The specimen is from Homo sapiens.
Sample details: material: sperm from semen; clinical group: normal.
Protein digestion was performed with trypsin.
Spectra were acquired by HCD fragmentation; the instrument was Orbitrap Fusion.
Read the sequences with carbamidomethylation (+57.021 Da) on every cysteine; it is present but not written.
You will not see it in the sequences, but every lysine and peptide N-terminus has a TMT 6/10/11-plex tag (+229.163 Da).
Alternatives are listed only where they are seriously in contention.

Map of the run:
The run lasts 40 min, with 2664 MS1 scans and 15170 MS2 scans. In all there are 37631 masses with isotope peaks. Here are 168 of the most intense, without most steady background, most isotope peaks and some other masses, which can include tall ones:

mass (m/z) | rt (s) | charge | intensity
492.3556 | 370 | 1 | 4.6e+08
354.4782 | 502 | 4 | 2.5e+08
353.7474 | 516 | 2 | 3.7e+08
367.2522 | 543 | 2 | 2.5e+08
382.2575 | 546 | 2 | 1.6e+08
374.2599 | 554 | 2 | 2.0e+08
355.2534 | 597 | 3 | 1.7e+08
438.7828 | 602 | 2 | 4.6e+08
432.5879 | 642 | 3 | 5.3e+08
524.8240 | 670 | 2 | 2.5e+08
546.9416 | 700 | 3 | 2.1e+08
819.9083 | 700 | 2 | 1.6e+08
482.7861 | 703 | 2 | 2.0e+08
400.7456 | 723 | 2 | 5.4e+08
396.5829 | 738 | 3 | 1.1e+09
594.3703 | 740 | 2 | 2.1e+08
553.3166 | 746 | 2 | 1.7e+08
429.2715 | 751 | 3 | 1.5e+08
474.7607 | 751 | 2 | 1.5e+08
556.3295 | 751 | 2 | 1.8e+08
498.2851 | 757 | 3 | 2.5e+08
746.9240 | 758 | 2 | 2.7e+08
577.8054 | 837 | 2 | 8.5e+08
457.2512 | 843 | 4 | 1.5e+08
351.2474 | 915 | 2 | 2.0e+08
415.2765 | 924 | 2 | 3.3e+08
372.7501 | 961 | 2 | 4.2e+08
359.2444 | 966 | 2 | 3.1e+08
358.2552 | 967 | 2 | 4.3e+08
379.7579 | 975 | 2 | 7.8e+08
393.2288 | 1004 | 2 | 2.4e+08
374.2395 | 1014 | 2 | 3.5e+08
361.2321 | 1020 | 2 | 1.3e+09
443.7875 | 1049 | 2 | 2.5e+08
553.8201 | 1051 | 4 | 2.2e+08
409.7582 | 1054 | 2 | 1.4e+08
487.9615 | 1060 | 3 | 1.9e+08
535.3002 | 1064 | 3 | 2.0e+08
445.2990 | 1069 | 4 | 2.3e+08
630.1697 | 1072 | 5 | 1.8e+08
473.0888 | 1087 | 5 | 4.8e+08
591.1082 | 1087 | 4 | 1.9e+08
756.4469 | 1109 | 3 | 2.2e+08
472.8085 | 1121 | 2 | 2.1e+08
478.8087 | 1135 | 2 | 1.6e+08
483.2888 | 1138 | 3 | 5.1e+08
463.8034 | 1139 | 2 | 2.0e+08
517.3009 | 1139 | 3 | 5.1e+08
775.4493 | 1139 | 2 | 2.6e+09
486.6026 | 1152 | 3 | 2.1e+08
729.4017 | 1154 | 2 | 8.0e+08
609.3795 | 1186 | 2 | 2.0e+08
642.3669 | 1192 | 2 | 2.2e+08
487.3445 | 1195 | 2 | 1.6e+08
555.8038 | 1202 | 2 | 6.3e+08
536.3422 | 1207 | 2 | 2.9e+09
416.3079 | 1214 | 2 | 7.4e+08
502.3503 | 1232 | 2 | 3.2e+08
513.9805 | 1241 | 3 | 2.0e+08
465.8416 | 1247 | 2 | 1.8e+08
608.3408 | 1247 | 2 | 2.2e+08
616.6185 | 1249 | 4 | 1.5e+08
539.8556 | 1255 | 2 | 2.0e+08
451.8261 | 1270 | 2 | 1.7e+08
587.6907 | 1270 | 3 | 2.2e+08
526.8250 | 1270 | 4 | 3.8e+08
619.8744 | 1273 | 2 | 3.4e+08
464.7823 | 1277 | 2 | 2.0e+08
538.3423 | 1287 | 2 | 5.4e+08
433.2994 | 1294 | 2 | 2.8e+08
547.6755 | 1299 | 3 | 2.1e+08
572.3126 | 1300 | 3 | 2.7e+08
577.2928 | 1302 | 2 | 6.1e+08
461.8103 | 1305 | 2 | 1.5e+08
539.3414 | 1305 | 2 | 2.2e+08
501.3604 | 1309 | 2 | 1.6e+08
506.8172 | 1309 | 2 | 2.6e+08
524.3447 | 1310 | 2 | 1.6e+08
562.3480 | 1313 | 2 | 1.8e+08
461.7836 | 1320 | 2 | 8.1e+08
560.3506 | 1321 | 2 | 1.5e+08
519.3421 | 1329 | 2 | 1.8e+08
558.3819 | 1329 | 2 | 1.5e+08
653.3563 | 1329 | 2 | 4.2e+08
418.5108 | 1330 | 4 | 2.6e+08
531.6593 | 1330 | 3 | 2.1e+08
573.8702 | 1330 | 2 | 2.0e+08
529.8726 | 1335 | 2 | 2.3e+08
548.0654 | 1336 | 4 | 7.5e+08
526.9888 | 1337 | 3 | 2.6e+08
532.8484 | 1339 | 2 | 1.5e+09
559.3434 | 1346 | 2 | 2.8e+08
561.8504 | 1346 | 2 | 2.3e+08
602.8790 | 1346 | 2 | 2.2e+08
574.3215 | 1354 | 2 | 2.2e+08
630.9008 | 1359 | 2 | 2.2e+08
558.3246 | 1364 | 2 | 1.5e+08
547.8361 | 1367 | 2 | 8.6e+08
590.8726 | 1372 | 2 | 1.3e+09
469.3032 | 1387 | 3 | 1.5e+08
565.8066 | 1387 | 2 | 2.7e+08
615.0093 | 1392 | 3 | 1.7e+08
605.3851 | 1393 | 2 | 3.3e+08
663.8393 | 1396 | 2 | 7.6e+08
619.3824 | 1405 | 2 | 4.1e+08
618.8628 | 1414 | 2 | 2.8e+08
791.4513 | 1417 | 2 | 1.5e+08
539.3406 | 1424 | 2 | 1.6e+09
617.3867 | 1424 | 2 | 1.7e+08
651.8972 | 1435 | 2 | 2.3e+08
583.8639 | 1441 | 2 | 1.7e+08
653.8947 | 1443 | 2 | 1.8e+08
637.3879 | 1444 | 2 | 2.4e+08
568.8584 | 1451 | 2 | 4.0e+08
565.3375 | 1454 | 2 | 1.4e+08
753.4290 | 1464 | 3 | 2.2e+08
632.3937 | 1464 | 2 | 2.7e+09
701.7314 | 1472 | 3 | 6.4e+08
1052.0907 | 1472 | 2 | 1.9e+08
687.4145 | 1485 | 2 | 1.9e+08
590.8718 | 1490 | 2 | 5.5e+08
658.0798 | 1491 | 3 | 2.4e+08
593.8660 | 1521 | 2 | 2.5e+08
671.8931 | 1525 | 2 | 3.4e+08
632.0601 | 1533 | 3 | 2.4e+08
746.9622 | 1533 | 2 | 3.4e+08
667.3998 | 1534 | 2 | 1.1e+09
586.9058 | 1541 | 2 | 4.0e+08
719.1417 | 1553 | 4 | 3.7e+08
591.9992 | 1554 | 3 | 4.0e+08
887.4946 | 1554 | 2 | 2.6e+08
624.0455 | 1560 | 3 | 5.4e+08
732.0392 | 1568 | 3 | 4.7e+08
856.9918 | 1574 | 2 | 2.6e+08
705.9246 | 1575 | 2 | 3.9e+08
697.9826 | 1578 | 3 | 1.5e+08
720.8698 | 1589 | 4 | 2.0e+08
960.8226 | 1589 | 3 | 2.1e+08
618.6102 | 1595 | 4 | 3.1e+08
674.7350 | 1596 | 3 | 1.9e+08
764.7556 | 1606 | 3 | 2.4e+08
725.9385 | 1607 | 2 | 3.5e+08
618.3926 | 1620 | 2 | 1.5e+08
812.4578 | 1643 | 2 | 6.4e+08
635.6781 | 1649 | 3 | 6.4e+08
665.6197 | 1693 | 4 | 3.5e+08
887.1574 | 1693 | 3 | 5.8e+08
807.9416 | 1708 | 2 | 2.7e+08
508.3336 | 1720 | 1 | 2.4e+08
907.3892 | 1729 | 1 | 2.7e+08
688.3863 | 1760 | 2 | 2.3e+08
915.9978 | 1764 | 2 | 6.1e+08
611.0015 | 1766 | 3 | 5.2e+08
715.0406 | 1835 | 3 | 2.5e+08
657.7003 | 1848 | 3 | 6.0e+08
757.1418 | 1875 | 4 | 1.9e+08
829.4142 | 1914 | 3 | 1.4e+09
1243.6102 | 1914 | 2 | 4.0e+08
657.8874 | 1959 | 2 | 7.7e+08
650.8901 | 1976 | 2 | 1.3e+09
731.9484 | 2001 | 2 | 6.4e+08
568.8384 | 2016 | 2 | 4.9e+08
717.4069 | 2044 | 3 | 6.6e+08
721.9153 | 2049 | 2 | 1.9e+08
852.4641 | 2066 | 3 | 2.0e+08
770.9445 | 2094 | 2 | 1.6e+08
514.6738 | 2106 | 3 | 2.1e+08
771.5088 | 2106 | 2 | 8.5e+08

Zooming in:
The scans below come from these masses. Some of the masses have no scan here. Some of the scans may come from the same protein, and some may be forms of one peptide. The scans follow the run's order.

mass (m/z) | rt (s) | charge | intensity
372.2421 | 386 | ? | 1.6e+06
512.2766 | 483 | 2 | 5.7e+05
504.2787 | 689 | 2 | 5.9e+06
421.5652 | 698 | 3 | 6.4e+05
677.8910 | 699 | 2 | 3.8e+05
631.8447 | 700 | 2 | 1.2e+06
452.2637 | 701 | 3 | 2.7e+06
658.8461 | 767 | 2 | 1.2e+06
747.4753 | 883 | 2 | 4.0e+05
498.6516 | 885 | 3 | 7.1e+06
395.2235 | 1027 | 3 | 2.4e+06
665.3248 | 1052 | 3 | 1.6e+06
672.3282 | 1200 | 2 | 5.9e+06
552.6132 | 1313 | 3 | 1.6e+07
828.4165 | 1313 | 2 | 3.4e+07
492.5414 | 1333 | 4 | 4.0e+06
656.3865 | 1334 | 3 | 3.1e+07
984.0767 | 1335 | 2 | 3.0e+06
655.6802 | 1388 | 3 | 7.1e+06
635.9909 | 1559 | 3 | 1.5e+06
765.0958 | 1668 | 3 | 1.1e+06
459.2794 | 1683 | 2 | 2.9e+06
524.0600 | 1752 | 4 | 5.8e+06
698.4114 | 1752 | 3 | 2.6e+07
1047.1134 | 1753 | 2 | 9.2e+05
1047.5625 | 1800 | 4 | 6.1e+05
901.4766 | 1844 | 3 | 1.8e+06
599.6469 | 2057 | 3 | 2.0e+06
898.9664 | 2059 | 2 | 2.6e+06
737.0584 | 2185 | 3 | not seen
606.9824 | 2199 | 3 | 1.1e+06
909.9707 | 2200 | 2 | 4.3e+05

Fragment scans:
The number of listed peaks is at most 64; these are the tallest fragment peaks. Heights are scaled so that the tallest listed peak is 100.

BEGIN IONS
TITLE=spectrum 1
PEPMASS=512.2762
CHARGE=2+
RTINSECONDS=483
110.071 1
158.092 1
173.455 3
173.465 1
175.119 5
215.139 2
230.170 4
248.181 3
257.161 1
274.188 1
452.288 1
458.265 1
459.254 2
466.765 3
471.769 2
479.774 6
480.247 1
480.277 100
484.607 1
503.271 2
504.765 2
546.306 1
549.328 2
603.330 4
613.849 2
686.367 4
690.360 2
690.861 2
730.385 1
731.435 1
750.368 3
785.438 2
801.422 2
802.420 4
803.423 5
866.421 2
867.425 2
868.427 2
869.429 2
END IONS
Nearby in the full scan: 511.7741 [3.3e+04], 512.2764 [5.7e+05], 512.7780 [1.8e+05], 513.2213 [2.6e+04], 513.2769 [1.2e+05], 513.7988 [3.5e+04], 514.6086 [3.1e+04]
Best hit: GTSAGM[Oxidation]VR
Est. probability: 90%
Protein: Protein FAM118B (FAM118B, Q9BPY3)
Labelled peaks: 175.119 -> y1, 274.188 -> y2, 546.306 -> b4, 603.330 -> b5, 750.368 -> b6, 158.092 -> y1-NH3, 257.161 -> y2-NH3, 686.367 -> b6-CH4SO, 785.438 -> b7-CH4SO, 480.277 -> p-CH4SO(2+), 503.271 -> p-H2O(2+), 230.170 -> tag ion

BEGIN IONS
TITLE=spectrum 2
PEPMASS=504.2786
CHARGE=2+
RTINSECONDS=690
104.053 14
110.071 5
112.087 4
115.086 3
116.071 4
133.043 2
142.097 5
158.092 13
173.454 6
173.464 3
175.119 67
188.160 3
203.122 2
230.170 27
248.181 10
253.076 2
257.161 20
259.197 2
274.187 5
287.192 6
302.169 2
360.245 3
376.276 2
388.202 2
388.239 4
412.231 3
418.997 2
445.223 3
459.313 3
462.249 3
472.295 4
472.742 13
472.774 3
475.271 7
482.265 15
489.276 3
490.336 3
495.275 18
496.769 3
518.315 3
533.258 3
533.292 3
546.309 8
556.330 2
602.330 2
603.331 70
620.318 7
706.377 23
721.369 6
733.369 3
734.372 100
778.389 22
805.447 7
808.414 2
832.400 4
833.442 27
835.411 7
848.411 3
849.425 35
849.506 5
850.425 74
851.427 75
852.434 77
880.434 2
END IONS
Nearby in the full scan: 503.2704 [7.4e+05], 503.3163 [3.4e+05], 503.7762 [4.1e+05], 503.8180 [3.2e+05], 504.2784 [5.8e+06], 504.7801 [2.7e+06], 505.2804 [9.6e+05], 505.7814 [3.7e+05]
Relative to scan 1, the neutral mass is about 16.00 Da lighter. Shared peaks include scan 1's b4, b5, y1 and y2. Moved by the same mass: scan 1's b6 to 734.372.
Best hit: GTSAGMVR
Est. probability: 99%
Protein: Protein FAM118B (FAM118B, Q9BPY3)
Labelled peaks: 175.119 -> y1, 274.187 -> y2, 462.249 -> y4, 533.292 -> y5, 620.318 -> y6, 721.369 -> y7, 287.192 -> b1, 388.239 -> b2, 475.271 -> b3, 546.309 -> b4, 603.331 -> b5, 734.372 -> b6, 833.442 -> b7, 158.092 -> y1-NH3, 257.161 -> y2-NH3, 388.202 -> y3-NH3, 445.223 -> y4-NH3, 259.197 -> a1, 360.245 -> a2, 518.315 -> a4, 706.377 -> a6, 805.447 -> a7, 495.275 -> p-H2O(2+), 104.053 -> imm(M), 112.087 -> imm(R-NH3), 230.170 -> tag ion

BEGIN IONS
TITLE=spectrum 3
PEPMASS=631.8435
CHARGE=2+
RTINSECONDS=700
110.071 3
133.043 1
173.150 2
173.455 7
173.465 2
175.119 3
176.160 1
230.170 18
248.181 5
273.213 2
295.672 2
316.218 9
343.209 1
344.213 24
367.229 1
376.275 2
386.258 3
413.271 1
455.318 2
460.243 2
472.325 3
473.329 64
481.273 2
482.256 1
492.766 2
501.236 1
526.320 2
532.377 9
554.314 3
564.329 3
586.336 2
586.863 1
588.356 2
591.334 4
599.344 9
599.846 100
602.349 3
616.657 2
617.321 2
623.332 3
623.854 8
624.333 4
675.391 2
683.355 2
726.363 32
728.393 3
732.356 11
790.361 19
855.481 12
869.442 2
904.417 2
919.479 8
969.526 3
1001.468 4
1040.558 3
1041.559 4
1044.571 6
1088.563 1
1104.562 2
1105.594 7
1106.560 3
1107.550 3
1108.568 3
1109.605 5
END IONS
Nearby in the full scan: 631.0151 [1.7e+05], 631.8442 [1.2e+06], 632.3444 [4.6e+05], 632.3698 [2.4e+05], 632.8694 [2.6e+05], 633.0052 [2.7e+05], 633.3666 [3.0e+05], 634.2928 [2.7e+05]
Best hit: NPM[Oxidation]SDPK
Est. probability: 99%
Protein: Nuclear pore complex protein Nup98-Nup96 (NUP98, P52948)
Labelled peaks: 376.275 -> y1, 473.329 -> y2, 588.356 -> y3, 675.391 -> y4, 919.479 -> y6, 460.243 -> y6(2+), 344.213 -> b1, 790.361 -> b5, 455.318 -> y2-H2O, 855.481 -> y6-CH4SO, 726.363 -> b5-CH4SO, 316.218 -> a1, 413.271 -> a2, 599.846 -> p-CH4SO(2+), 623.332 -> p-NH3(2+), 230.170 -> tag ion

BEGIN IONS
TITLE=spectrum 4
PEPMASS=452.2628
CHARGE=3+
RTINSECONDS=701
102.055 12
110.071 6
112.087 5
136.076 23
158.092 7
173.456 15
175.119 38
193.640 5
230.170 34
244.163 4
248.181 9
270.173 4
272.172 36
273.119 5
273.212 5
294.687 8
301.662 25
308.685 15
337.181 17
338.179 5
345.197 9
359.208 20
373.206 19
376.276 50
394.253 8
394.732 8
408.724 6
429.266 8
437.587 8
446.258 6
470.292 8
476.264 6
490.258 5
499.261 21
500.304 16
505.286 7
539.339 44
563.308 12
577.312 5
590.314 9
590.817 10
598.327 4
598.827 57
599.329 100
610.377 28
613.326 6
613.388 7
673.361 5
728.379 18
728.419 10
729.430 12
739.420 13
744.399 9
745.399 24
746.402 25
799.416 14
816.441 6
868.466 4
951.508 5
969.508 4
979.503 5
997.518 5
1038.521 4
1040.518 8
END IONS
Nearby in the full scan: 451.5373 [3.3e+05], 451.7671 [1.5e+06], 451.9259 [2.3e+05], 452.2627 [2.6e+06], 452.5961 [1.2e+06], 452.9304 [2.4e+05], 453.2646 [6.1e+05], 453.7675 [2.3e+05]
Best hit: RTEEAYK
Est. probability: 99%
Protein: Ceramide transfer protein (CERT1, Q9Y5P4)
Labelled peaks: 376.276 -> y1, 539.339 -> y2, 270.173 -> y2(2+), 610.377 -> y3, 739.420 -> y4, 868.466 -> y5, 969.508 -> y6, 193.640 -> b1(2+), 244.163 -> b2(2+), 308.685 -> b3(2+), 745.399 -> b4, 373.206 -> b4(2+), 816.441 -> b5, 408.724 -> b5(2+), 979.503 -> b6, 490.258 -> b6(2+), 470.292 -> b2-NH3, 728.379 -> b4-NH3, 799.416 -> b5-NH3, 951.508 -> a6, 446.258 -> p-H2O(3+), 102.055 -> imm(E), 112.087 -> imm(R-NH3), 136.076 -> imm(Y), 230.170 -> tag ion

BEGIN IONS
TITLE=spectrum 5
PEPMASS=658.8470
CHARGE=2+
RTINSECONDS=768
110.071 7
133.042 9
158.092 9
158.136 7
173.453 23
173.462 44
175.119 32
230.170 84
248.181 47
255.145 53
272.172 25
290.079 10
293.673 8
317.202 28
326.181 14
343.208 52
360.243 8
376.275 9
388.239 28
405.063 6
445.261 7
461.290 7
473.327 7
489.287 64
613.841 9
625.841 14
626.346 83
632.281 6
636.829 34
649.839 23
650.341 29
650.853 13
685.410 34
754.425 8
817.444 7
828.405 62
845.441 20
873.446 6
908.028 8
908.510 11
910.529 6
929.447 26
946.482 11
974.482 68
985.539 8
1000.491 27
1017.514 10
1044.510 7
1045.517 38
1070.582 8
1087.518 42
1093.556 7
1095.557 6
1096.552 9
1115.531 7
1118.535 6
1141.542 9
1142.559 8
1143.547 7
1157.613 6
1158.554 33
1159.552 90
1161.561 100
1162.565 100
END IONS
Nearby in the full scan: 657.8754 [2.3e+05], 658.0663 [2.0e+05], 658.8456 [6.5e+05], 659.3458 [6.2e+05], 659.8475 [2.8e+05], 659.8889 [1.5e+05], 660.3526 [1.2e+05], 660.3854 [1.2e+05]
Best hit: SATPVCEAPR
Est. probability: 99%
Protein: Ciliary microtubule inner protein 2A (CIMIP2A, Q6J272)
Labelled peaks: 175.119 -> y1, 272.172 -> y2, 343.208 -> y3, 632.281 -> y5, 828.405 -> y7, 929.447 -> y8, 1000.491 -> y9, 317.202 -> b1, 388.239 -> b2, 489.287 -> b3, 685.410 -> b5, 845.441 -> b6, 974.482 -> b7, 1045.517 -> b8, 1142.559 -> b9, 158.092 -> y1-NH3, 255.145 -> y2-NH3, 326.181 -> y3-NH3, 360.243 -> a2, 461.290 -> a3, 817.444 -> a6, 946.482 -> a7, 649.839 -> p-H2O(2+), 290.079 -> int CE, 133.042 -> imm(C(cam)), 230.170 -> tag ion, 650.341 -> p-H2O(2+) 13C

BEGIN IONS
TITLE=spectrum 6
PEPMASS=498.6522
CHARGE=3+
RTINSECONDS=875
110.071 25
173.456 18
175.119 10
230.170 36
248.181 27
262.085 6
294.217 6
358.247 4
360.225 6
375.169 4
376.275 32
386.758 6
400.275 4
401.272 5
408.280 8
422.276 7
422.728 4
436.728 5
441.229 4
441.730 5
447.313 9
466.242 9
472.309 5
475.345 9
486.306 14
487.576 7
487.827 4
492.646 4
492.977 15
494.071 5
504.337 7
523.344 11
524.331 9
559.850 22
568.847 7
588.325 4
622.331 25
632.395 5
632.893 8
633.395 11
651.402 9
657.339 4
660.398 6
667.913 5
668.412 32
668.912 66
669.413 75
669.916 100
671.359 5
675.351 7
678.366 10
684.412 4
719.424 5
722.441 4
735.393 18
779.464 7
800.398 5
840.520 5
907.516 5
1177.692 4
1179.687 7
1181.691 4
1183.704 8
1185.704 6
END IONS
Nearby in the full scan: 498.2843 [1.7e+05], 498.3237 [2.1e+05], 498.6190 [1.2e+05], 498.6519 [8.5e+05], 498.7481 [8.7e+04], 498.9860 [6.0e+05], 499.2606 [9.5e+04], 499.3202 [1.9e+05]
Best hit: KQGAQFK
Est. probability: 99%
Protein: Nuclear pore complex protein Nup98-Nup96 (NUP98, P52948)
Labelled peaks: 376.275 -> y1, 523.344 -> y2, 651.402 -> y3, 722.441 -> y4, 779.464 -> y5, 907.516 -> y6, 294.217 -> b1(2+), 358.247 -> b2(2+), 386.758 -> b3(2+), 422.276 -> b4(2+), 486.306 -> b5(2+), 633.395 -> y3-H2O, 492.646 -> p-H2O(3+), 492.977 -> p-NH3(3+), 230.170 -> tag ion

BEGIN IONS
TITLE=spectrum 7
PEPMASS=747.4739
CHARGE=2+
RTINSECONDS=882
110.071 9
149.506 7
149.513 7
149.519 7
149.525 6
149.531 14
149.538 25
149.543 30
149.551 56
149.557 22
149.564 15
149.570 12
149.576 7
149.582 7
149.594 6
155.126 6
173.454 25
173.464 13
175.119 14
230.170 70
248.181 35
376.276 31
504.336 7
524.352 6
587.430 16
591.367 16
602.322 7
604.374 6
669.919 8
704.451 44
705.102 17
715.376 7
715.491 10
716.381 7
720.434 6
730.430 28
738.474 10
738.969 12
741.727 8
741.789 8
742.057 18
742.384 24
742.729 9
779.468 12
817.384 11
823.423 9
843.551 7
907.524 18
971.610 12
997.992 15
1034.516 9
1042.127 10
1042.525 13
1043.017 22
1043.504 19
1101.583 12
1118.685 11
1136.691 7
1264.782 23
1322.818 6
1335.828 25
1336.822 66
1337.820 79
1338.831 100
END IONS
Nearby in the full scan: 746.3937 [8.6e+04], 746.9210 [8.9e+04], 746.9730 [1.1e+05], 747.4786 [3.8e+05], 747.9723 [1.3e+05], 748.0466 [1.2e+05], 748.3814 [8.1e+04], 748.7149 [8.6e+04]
Same neutral mass as scan 6, in a different charge state and at about the same time. The peaks in common include scan 6's y1, y5 and y6.
Best hit: KQGAQFK
Est. probability: 90%
Protein: Nuclear pore complex protein Nup98-Nup96 (NUP98, P52948)
Labelled peaks: 376.276 -> y1, 779.468 -> y5, 907.524 -> y6, 587.430 -> b1, 715.491 -> b2, 843.551 -> b4, 971.610 -> b5, 1118.685 -> b6, 738.474 -> p-H2O(2+), 738.969 -> p-NH3(2+), 230.170 -> tag ion

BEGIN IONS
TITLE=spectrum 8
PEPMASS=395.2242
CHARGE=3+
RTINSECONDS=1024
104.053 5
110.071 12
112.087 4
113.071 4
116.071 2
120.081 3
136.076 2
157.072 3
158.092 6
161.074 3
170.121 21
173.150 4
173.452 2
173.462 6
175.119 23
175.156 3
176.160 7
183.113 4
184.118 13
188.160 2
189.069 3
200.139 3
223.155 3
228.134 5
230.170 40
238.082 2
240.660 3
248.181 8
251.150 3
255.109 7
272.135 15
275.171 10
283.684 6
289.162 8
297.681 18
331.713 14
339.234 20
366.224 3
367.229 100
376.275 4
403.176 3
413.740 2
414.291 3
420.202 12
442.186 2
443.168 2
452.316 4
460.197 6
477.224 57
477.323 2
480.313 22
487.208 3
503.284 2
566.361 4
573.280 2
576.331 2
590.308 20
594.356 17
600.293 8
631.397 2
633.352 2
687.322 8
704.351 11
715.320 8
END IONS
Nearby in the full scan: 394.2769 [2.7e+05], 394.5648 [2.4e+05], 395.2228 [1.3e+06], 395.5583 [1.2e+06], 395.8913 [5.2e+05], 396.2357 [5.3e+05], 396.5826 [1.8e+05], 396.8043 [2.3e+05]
Best hit: HLNLGMNR
Est. probability: 99%
Protein: Ras suppressor protein 1 (RSU1, Q15404)
Labelled peaks: 175.119 -> y1, 289.162 -> y2, 420.202 -> y3, 477.224 -> y4, 590.308 -> y5, 704.351 -> y6, 367.229 -> b1, 184.118 -> b1(2+), 480.313 -> b2, 240.660 -> b2(2+), 594.356 -> b3, 297.681 -> b3(2+), 158.092 -> y1-NH3, 272.135 -> y2-NH3, 403.176 -> y3-NH3, 460.197 -> y4-NH3, 573.280 -> y5-NH3, 687.322 -> y6-NH3, 339.234 -> a1, 452.316 -> a2, 566.361 -> a3, 161.074 -> int GM-CO, 189.069 -> int GM, 200.139 -> int LN-CO, 228.134 -> int LN, 104.053 -> imm(M), 110.071 -> imm(H), 112.087 -> imm(R-NH3), 230.170 -> tag ion

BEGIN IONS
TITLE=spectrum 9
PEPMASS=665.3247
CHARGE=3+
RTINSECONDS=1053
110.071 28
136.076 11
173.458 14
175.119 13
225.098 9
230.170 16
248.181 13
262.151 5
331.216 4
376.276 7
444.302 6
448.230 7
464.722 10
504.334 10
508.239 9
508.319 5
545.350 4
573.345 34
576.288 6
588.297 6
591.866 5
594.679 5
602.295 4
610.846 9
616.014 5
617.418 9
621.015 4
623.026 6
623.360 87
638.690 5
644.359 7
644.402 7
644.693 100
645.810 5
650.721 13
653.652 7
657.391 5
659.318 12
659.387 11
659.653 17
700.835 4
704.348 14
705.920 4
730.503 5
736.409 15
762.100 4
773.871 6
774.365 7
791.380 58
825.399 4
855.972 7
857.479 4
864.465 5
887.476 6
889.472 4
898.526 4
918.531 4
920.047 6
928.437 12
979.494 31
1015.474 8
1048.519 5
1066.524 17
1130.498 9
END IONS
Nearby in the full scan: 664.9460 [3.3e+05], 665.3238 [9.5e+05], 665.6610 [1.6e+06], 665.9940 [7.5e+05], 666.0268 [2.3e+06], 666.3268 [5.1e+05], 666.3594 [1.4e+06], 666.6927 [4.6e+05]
Best hit: TLEYQDSHSQQWSR
Est. probability: 99%
Protein: Apoptosis facilitator Bcl-2-like protein 14 (BCL2L14, Q9BZR8)
Labelled peaks: 175.119 -> y1, 262.151 -> y2, 448.230 -> y3, 576.288 -> y4, 704.348 -> y5, 791.380 -> y6, 928.437 -> y7, 464.722 -> y7(2+), 1015.474 -> y8, 508.239 -> y8(2+), 1130.498 -> y9, 331.216 -> b1, 444.302 -> b2, 573.345 -> b3, 736.409 -> b4, 864.465 -> b5, 979.494 -> b6, 1066.524 -> b7, 602.295 -> b8(2+), 645.810 -> b9(2+), 773.871 -> b11(2+), 1048.519 -> b7-H2O, 700.835 -> b10-H2O(2+), 545.350 -> a3, 659.318 -> p-H2O(3+), 659.653 -> p-NH3(3+), 225.098 -> int SH, 110.071 -> imm(H), 136.076 -> imm(Y), 230.170 -> tag ion, 774.365 -> b11(2+) 13C

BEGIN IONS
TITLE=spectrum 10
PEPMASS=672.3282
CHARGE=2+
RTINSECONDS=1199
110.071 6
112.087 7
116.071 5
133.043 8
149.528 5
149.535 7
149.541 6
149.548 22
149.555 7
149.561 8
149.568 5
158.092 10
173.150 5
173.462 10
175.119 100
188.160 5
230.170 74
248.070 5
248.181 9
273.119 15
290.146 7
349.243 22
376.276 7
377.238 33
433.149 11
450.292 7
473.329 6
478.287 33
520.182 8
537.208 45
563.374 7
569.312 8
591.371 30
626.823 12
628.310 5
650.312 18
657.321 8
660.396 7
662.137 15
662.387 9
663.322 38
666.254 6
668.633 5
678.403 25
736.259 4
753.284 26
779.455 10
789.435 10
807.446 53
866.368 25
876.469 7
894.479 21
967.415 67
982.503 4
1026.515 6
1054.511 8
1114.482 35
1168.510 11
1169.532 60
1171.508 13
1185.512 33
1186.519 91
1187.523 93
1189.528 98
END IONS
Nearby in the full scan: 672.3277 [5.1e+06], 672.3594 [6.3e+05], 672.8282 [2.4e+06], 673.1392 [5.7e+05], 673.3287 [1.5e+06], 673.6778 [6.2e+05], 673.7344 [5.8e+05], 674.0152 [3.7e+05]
Best hit: FTISESCDR
Est. probability: 99%
Protein: Transducin-like enhancer protein 4 (TLE4, Q04727)
Labelled peaks: 175.119 -> y1, 290.146 -> y2, 537.208 -> y4, 666.254 -> y5, 753.284 -> y6, 866.368 -> y7, 967.415 -> y8, 377.238 -> b1, 478.287 -> b2, 591.371 -> b3, 678.403 -> b4, 807.446 -> b5, 894.479 -> b6, 1054.511 -> b7, 1169.532 -> b8, 158.092 -> y1-NH3, 273.119 -> y2-NH3, 433.149 -> y3-NH3, 520.182 -> y4-NH3, 736.259 -> y6-NH3, 660.396 -> b4-H2O, 789.435 -> b5-H2O, 876.469 -> b6-H2O, 349.243 -> a1, 450.292 -> a2, 563.374 -> a3, 779.455 -> a5, 1026.515 -> a7, 663.322 -> p-H2O(2+), 248.070 -> int SC, 112.087 -> imm(R-NH3), 133.043 -> imm(C(cam)), 230.170 -> tag ion

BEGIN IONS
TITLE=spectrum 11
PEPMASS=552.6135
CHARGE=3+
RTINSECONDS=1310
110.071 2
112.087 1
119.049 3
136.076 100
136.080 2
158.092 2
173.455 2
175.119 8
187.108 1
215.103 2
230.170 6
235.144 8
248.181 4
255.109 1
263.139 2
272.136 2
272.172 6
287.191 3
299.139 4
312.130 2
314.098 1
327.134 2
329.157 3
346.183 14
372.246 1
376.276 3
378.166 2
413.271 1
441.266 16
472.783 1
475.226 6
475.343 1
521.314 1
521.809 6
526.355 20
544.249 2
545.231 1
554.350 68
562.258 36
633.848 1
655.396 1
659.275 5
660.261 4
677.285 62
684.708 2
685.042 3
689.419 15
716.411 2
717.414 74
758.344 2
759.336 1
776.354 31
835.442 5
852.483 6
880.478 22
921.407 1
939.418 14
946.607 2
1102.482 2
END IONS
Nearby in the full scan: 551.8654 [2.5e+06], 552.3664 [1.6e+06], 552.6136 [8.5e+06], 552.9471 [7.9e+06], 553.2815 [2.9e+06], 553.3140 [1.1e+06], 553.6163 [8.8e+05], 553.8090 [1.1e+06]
Best hit: GPGLYYVDSEGNR
Est. probability: 99%
Protein: Proteasome subunit beta type-5 (PSMB5, P28074)
Labelled peaks: 175.119 -> y1, 346.183 -> y3, 475.226 -> y4, 562.258 -> y5, 677.285 -> y6, 776.354 -> y7, 939.418 -> y8, 1102.482 -> y9, 287.191 -> b1, 441.266 -> b3, 554.350 -> b4, 717.414 -> b5, 880.478 -> b6, 158.092 -> y1-NH3, 272.136 -> y2-NH3, 329.157 -> y3-NH3, 544.249 -> y5-H2O, 545.231 -> y5-NH3, 659.275 -> y6-H2O, 660.261 -> y6-NH3, 758.344 -> y7-H2O, 921.407 -> y8-H2O, 413.271 -> a3, 526.355 -> a4, 689.419 -> a5, 852.483 -> a6, 187.108 -> int VD-CO, 215.103 -> int VD, 235.144 -> int YV-CO, 263.139 -> int YV, 299.139 -> int YY-CO, 327.134 -> int YY, 378.166 -> int YVD, 112.087 -> imm(R-NH3), 136.076 -> imm(Y), 230.170 -> tag ion

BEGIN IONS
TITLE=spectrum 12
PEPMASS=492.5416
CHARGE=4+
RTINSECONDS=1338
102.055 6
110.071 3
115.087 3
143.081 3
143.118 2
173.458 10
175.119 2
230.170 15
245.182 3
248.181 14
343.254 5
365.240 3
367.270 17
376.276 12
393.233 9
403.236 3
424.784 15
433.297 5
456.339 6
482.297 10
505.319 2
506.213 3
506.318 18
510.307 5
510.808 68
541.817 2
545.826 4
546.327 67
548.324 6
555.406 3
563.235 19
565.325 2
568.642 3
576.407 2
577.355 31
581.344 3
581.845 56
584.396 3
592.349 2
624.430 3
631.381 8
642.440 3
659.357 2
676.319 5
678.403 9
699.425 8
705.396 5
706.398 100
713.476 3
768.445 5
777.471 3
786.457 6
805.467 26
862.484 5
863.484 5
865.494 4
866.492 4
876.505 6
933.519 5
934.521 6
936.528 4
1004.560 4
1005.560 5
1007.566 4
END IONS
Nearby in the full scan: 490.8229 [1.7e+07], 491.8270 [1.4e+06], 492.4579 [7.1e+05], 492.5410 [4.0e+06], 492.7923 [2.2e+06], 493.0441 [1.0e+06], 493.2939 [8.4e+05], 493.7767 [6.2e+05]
Best hit: YLAEVAAGDDKK
Est. probability: 99%
Protein: 14-3-3 protein zeta/delta (YWHAZ, P63104)
Labelled peaks: 376.276 -> y1, 367.270 -> y2(2+), 245.182 -> y2(3+), 424.784 -> y3(2+), 482.297 -> y4(2+), 510.808 -> y5(2+), 546.327 -> y6(2+), 581.845 -> y7(2+), 631.381 -> y8(2+), 393.233 -> b1, 506.318 -> b2, 577.355 -> b3, 706.398 -> b4, 805.467 -> b5, 876.505 -> b6, 1004.560 -> b8, 365.240 -> a1, 678.403 -> a4, 777.471 -> a5, 115.087 -> int AA-CO, 143.081 -> int AA, 102.055 -> imm(E), 230.170 -> tag ion

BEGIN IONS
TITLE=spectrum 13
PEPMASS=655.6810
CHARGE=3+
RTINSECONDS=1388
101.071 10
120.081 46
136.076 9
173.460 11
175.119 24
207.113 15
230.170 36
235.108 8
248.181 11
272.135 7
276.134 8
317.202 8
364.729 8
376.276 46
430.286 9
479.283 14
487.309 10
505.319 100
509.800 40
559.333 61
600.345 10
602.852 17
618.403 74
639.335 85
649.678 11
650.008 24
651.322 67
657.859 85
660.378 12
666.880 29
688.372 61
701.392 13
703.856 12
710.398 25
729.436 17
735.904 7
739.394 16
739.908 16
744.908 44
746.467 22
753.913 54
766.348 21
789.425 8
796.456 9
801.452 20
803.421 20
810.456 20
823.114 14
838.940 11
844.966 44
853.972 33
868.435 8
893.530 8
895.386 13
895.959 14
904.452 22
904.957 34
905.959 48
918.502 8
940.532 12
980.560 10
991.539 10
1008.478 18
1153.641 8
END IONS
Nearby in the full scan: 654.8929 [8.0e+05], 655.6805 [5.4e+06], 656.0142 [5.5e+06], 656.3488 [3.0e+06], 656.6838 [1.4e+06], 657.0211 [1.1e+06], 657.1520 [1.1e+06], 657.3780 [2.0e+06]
Best hit: SLEELRLEDYQANR
Est. probability: 99%
Protein: Nuclear pore complex protein Nup98-Nup96 (NUP98, P52948)
Labelled peaks: 175.119 -> y1, 651.322 -> y5, 766.348 -> y6, 895.386 -> y7, 1008.478 -> y8, 639.335 -> y10(2+), 703.856 -> y11(2+), 317.202 -> b1, 430.286 -> b2, 559.333 -> b3, 688.372 -> b4, 801.452 -> b5, 479.283 -> b6(2+), 600.345 -> b8(2+), 657.859 -> b9(2+), 739.394 -> b10(2+), 803.421 -> b11(2+), 838.940 -> b12(2+), 895.959 -> b13(2+), 272.135 -> y2-NH3, 940.532 -> b6-NH3, 660.378 -> a4, 649.678 -> p-H2O(3+), 650.008 -> p-NH3(3+), 101.071 -> imm(Q), 136.076 -> imm(Y), 230.170 -> tag ion

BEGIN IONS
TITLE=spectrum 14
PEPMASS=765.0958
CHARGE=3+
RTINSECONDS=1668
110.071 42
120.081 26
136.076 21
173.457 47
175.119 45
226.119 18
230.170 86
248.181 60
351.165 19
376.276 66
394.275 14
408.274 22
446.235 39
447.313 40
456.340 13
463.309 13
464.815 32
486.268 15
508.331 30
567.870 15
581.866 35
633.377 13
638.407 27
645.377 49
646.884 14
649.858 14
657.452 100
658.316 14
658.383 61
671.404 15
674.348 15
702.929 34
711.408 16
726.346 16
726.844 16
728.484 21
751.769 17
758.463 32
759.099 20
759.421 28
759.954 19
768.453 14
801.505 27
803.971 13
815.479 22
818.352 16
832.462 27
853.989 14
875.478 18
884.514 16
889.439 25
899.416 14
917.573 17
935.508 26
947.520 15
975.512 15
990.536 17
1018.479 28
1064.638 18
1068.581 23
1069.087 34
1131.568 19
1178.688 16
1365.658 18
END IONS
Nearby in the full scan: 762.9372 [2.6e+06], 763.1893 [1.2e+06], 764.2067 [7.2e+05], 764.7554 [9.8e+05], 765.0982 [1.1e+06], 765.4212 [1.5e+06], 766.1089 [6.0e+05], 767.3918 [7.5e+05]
Best hit: EKVISFIENTSTPVDR
Est. probability: 99%
Protein: TBC1 domain family member 23 (TBC1D23, Q9NUY8)
Labelled peaks: 175.119 -> y1, 486.268 -> y4, 674.348 -> y6, 889.439 -> y8, 1018.479 -> y9, 1131.568 -> y10, 1365.658 -> y12, 408.274 -> b3(2+), 464.815 -> b4(2+), 508.331 -> b5(2+), 581.866 -> b6(2+), 638.407 -> b7(2+), 702.929 -> b8(2+), 759.954 -> b9(2+), 853.989 -> b11(2+), 759.099 -> p-H2O(3+), 759.421 -> p-NH3(3+), 120.081 -> imm(F), 230.170 -> tag ion
Probably co-isolated: IISNASCTTNCLAPLAK [z=3] - 376.276 -> y1, 447.313 -> y2, 456.340 -> b2, 657.452 -> y4, 728.484 -> y5, 815.479 -> b6, 975.512 -> b7

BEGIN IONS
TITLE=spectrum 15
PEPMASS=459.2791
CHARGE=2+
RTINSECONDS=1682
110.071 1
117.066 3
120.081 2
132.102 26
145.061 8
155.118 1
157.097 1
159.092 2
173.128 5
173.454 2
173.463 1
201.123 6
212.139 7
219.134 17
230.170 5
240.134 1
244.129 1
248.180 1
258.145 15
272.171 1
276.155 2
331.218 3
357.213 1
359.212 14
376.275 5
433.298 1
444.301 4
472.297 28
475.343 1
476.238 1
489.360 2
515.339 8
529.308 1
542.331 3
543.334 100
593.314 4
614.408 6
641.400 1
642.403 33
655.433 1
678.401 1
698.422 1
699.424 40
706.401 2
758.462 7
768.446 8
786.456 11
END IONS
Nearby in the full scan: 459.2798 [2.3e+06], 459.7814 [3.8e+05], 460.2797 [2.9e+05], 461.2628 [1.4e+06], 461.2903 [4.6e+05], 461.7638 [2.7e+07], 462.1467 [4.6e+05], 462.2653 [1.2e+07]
Best hit: ELAVGSL
Est. probability: 99%
Protein: Nuclear pore complex protein Nup98-Nup96 (NUP98, P52948)
Labelled peaks: 132.102 -> y1, 219.134 -> y2, 276.155 -> y3, 359.212 -> b1, 472.297 -> b2, 543.334 -> b3, 642.403 -> b4, 699.424 -> b5, 786.456 -> b6, 201.123 -> y2-H2O, 258.145 -> y3-H2O, 357.213 -> y4-H2O, 768.446 -> b6-H2O, 331.218 -> a1, 444.301 -> a2, 515.339 -> a3, 614.408 -> a4, 758.462 -> a6, 117.066 -> int GS-CO, 145.061 -> int GS, 157.097 -> int VG, 244.129 -> int VGS, 230.170 -> tag ion

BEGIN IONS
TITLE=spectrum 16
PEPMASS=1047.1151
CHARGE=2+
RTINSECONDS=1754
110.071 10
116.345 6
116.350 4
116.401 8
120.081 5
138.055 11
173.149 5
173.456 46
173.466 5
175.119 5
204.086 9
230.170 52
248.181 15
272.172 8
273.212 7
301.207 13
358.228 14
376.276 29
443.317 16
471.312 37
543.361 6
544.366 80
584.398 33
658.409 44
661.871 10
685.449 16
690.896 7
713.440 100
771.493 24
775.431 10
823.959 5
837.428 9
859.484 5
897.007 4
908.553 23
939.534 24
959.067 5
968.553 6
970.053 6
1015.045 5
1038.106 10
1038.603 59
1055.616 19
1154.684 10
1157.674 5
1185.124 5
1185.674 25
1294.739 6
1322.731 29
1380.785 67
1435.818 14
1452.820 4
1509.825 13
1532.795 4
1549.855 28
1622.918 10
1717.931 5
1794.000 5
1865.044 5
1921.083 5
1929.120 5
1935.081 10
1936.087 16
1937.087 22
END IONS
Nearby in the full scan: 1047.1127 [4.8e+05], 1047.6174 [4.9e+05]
Best hit: AGLLEPEVFHLNPAK
Est. probability: 99%
Protein: Carnitine O-palmitoyltransferase 2, mitochondrial (CPT2, P23786)
Labelled peaks: 376.276 -> y1, 544.366 -> y3, 658.409 -> y4, 771.493 -> y5, 908.553 -> y6, 1055.616 -> y7, 1154.684 -> y8, 1380.785 -> y10, 690.896 -> y10(2+), 1509.825 -> y11, 1622.918 -> y12, 897.007 -> y14(2+), 301.207 -> b1, 358.228 -> b2, 471.312 -> b3, 584.398 -> b4, 713.440 -> b5, 939.534 -> b7, 1038.603 -> b8, 1185.674 -> b9, 1322.731 -> b10, 661.871 -> b10(2+), 1435.818 -> b11, 1549.855 -> b12, 775.431 -> b12(2+), 823.959 -> b13(2+), 859.484 -> b14(2+), 273.212 -> a1, 443.317 -> a3, 685.449 -> a5, 1157.674 -> a9, 1294.739 -> a10, 1038.106 -> p-H2O(2+), 110.071 -> imm(H), 120.081 -> imm(F), 230.170 -> tag ion

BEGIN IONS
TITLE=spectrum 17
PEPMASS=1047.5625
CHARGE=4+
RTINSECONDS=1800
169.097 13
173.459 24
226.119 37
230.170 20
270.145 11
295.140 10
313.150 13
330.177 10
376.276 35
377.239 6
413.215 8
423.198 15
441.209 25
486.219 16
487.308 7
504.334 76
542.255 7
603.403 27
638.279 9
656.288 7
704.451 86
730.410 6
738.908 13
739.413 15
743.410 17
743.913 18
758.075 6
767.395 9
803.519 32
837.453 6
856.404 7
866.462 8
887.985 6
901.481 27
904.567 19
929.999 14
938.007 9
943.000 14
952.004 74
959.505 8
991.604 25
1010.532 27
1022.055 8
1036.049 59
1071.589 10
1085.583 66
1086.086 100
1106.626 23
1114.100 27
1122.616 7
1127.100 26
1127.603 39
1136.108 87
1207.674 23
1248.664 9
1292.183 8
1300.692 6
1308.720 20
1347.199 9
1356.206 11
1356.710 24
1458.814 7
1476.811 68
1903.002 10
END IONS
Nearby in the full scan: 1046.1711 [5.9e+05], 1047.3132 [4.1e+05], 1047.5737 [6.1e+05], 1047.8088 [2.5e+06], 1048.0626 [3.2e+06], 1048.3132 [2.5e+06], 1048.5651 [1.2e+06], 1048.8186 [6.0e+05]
Best hit: FFNEVFKDSTQTPAVTPQSQPATTDSTVTVQK
Est. probability: 99%
Protein: Carnitine O-palmitoyltransferase 2, mitochondrial (CPT2, P23786)
Labelled peaks: 376.276 -> y1, 504.334 -> y2, 603.403 -> y3, 704.451 -> y4, 803.519 -> y5, 904.567 -> y6, 991.604 -> y7, 1106.626 -> y8, 1207.674 -> y9, 1308.720 -> y10, 1476.811 -> y12, 738.908 -> y12(2+), 377.239 -> b1, 767.395 -> b4, 866.462 -> b5, 743.410 -> b8(2+), 837.453 -> b10(2+), 901.481 -> b11(2+), 1903.002 -> b12, 952.004 -> b12(2+), 1036.049 -> b14(2+), 1085.583 -> b15(2+), 1136.108 -> b16(2+), 1248.664 -> b18(2+), 1292.183 -> b19(2+), 1356.206 -> b20(2+), 487.308 -> y2-NH3, 1458.814 -> y12-H2O, 943.000 -> b12-H2O(2+), 1127.100 -> b16-H2O(2+), 1127.603 -> b16-NH3(2+), 1347.199 -> b20-H2O(2+), 169.097 -> int PA, 226.119 -> int PQ, 270.145 -> int TPA, 295.140 -> int PQS-H2O, 313.150 -> int PQS, 441.209 -> int PQSQ, 486.219 -> int PATTD, 230.170 -> tag ion, 739.413 -> y12(2+) 13C, 743.913 -> b8(2+) 13C, 1086.086 -> b15(2+) 13C, 1356.710 -> b20(2+) 13C

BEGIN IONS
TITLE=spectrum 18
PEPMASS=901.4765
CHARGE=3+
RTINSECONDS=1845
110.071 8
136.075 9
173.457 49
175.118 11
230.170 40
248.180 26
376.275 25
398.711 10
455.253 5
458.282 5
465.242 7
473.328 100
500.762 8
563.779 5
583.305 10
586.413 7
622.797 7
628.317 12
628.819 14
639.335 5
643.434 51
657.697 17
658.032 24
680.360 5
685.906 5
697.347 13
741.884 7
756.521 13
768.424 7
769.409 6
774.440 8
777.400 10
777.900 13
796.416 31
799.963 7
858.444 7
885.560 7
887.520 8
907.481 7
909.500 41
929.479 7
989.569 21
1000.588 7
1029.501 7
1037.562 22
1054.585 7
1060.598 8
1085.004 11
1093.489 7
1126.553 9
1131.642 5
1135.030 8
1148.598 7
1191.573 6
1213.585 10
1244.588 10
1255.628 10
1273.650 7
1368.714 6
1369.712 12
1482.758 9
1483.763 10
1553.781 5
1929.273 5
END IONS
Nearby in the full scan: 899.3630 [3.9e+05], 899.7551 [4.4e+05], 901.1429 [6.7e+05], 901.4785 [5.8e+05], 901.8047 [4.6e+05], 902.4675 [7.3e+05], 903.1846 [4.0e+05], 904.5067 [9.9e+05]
Best hit: INVAM[Oxidation]ICQTLVSPPEGNQEISR as its M+1 isotope
Est. probability: 45%
Protein: Ceramide transfer protein (CERT1, Q9Y5P4), if the peptide is right
Labelled peaks: 175.118 -> y1, 1029.501 -> y9, 1126.553 -> y10, 563.779 -> y10(2+), 1213.585 -> y11, 774.440 -> b5, 887.520 -> b6, 230.170 -> tag ion

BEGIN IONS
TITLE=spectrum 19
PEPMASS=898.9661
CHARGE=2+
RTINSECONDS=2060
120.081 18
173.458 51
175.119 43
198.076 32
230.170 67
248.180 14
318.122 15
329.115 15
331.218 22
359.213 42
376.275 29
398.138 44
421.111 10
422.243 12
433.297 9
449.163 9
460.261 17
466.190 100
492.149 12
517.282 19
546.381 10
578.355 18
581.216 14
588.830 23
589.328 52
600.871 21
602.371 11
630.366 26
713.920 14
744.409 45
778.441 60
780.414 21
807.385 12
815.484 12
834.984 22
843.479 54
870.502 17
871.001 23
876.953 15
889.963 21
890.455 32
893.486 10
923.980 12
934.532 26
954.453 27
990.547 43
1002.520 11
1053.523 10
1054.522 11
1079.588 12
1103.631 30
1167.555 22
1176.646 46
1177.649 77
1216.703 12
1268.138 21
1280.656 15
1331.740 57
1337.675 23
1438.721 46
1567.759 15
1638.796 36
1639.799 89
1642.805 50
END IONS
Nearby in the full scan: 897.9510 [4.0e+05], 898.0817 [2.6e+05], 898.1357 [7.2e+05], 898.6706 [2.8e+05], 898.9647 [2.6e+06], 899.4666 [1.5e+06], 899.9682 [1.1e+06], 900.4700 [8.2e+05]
Best hit: ETGLNVFLLDMCR
Est. probability: 99%
Protein: Mucosa-associated lymphoid tissue lymphoma translocation protein 1 (MALT1, Q9UDY8)
Labelled peaks: 175.119 -> y1, 466.190 -> y3, 581.216 -> y4, 807.385 -> y6, 954.453 -> y7, 1053.523 -> y8, 1167.555 -> y9, 1280.656 -> y10, 1337.675 -> y11, 1438.721 -> y12, 359.213 -> b1, 460.261 -> b2, 517.282 -> b3, 630.366 -> b4, 744.409 -> b5, 843.479 -> b6, 990.547 -> b7, 1103.631 -> b8, 1216.703 -> b9, 1331.740 -> b10, 318.122 -> y2-NH3, 449.163 -> y3-NH3, 331.218 -> a1, 602.371 -> a4, 815.484 -> a6, 889.963 -> p-H2O(2+), 890.455 -> p-NH3(2+), 120.081 -> imm(F), 230.170 -> tag ion, 1054.522 -> y8 13C

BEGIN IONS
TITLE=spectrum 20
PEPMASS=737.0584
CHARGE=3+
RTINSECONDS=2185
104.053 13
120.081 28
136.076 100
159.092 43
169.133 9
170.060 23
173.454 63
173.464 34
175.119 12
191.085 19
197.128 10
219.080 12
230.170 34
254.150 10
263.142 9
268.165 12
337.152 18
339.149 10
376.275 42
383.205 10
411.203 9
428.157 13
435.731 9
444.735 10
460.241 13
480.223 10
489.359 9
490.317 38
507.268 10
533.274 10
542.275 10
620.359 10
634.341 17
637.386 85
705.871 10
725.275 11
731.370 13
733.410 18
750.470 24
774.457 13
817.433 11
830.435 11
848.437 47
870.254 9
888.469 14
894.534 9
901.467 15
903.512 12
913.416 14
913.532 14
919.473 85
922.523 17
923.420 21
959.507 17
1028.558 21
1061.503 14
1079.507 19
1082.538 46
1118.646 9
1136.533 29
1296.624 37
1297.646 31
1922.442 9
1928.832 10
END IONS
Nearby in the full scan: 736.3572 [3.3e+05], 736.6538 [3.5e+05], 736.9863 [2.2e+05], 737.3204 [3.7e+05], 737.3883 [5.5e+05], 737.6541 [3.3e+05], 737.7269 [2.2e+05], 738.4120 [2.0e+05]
Best hit: QEFVDAYVDYIFNK
Est. probability: 99%
Protein: Probable E3 ubiquitin-protein ligase HERC4 (HERC4, Q5GLZ8)
Labelled peaks: 376.275 -> y1, 490.317 -> y2, 637.386 -> y3, 750.470 -> y4, 913.532 -> y5, 1028.558 -> y6, 634.341 -> b3, 733.410 -> b4, 848.437 -> b5, 919.473 -> b6, 1082.538 -> b7, 1296.624 -> b9, 620.359 -> y3-NH3, 830.435 -> b5-H2O, 901.467 -> b6-H2O, 731.370 -> p-NH3(3+), 120.081 -> imm(F), 136.076 -> imm(Y), 230.170 -> tag ion

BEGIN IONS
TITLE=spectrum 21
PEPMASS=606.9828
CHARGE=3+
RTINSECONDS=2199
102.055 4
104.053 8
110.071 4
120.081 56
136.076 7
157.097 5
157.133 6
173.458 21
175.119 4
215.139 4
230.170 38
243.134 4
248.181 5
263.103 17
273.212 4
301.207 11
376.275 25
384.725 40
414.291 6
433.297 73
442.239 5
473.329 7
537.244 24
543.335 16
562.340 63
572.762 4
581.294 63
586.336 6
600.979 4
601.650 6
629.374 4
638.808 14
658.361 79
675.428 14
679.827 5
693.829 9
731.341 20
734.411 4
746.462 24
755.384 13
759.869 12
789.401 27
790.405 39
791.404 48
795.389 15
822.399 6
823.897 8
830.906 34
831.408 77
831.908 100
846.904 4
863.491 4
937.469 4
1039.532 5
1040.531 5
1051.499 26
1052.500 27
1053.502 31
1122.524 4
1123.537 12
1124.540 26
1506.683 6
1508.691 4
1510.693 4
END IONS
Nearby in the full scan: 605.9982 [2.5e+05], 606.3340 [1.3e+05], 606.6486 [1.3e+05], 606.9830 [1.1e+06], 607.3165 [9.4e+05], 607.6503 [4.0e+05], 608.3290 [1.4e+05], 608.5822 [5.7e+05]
Best hit: ALEDMFDALEGK and a sodium ion in place of a proton (+21.982 Da), position not fixed by the fragments
Est. probability: 90%
Protein: Carnitine O-palmitoyltransferase 2, mitochondrial (CPT2, P23786)
Labelled peaks: 376.275 -> y1, 433.297 -> y2, 562.340 -> y3, 675.428 -> y4, 746.462 -> y5, 442.239 -> y6(2+), 581.294 -> y8(2+), 638.808 -> y9(2+), 759.869 -> y11(2+), 301.207 -> b1, 414.291 -> b2, 543.335 -> b3, 658.361 -> b4, 789.401 -> b5, 273.212 -> a1, 600.979 -> p-H2O(3+), 215.139 -> int LE-CO, 243.134 -> int LE, 102.055 -> imm(E), 104.053 -> imm(M), 120.081 -> imm(F), 230.170 -> tag ion

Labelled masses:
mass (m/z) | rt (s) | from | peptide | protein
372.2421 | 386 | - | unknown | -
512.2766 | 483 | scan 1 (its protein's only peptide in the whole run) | GTSAGM[Oxidation]VR | FAM118B (rests on one peptide)
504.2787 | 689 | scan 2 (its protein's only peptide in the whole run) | GTSAGMVR | FAM118B (rests on one peptide)
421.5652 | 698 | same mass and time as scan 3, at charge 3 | NPM[Oxidation]SDPK | NUP98
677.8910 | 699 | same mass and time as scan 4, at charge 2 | RTEEAYK | CERT1
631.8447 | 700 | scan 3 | NPM[Oxidation]SDPK | NUP98
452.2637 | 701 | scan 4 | RTEEAYK | CERT1
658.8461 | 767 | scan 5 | SATPVCEAPR | CIMIP2A
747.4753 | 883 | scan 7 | KQGAQFK | NUP98
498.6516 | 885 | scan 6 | KQGAQFK | NUP98
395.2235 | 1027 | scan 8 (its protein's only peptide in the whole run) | HLNLGMNR | RSU1 (rests on one peptide)
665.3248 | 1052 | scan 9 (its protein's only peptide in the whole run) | TLEYQDSHSQQWSR | BCL2L14 (rests on one peptide)
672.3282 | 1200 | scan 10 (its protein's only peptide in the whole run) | FTISESCDR | TLE4 (rests on one peptide)
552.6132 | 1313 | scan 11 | GPGLYYVDSEGNR | PSMB5
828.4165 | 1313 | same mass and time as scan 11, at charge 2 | GPGLYYVDSEGNR | PSMB5
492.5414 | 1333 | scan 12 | YLAEVAAGDDKK | YWHAZ
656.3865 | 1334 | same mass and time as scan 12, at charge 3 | YLAEVAAGDDKK | YWHAZ
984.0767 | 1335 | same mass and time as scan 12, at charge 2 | YLAEVAAGDDKK | YWHAZ
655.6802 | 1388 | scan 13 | SLEELRLEDYQANR | NUP98
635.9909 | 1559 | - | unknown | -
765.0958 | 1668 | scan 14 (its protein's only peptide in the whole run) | EKVISFIENTSTPVDR | TBC1D23 (rests on one peptide)
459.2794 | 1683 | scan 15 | ELAVGSL | NUP98
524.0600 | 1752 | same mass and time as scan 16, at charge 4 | AGLLEPEVFHLNPAK | CPT2
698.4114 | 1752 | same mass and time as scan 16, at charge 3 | AGLLEPEVFHLNPAK | CPT2
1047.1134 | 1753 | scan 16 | AGLLEPEVFHLNPAK | CPT2
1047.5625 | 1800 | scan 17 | FFNEVFKDSTQTPAVTPQSQPATTDSTVTVQK | CPT2
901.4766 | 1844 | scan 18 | INVAM[Oxidation]ICQTLVSPPEGNQEISR as its M+1 isotope (only a guess) | CERT1, if the peptide is right
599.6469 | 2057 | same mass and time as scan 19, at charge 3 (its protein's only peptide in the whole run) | ETGLNVFLLDMCR | MALT1 (rests on one peptide)
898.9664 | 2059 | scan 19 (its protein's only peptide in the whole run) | ETGLNVFLLDMCR | MALT1 (rests on one peptide)
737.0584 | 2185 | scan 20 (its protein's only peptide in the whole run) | QEFVDAYVDYIFNK | HERC4 (rests on one peptide)
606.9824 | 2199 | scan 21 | ALEDMFDALEGK, carrying a sodium ion in place of a proton (+21.982 Da) at an undetermined site | CPT2
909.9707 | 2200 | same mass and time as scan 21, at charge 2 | ALEDMFDALEGK with a sodium ion in place of a proton (+21.982 Da); the site is not settled | CPT2

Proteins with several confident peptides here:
- Scans 3, 6, 7, 13 and 15: 4 peptides of Nuclear pore complex protein Nup98-Nup96 (NUP98, P52948). These scans cover residues 199-212, 521-527, 858-864 and 1811-1817 of its 1817 residues.
- Scans 16, 17 and 21: 3 peptides of Carnitine O-palmitoyltransferase 2, mitochondrial (CPT2, P23786). These scans cover residues 168-182, 383-414 and 643-654 of its 658 residues.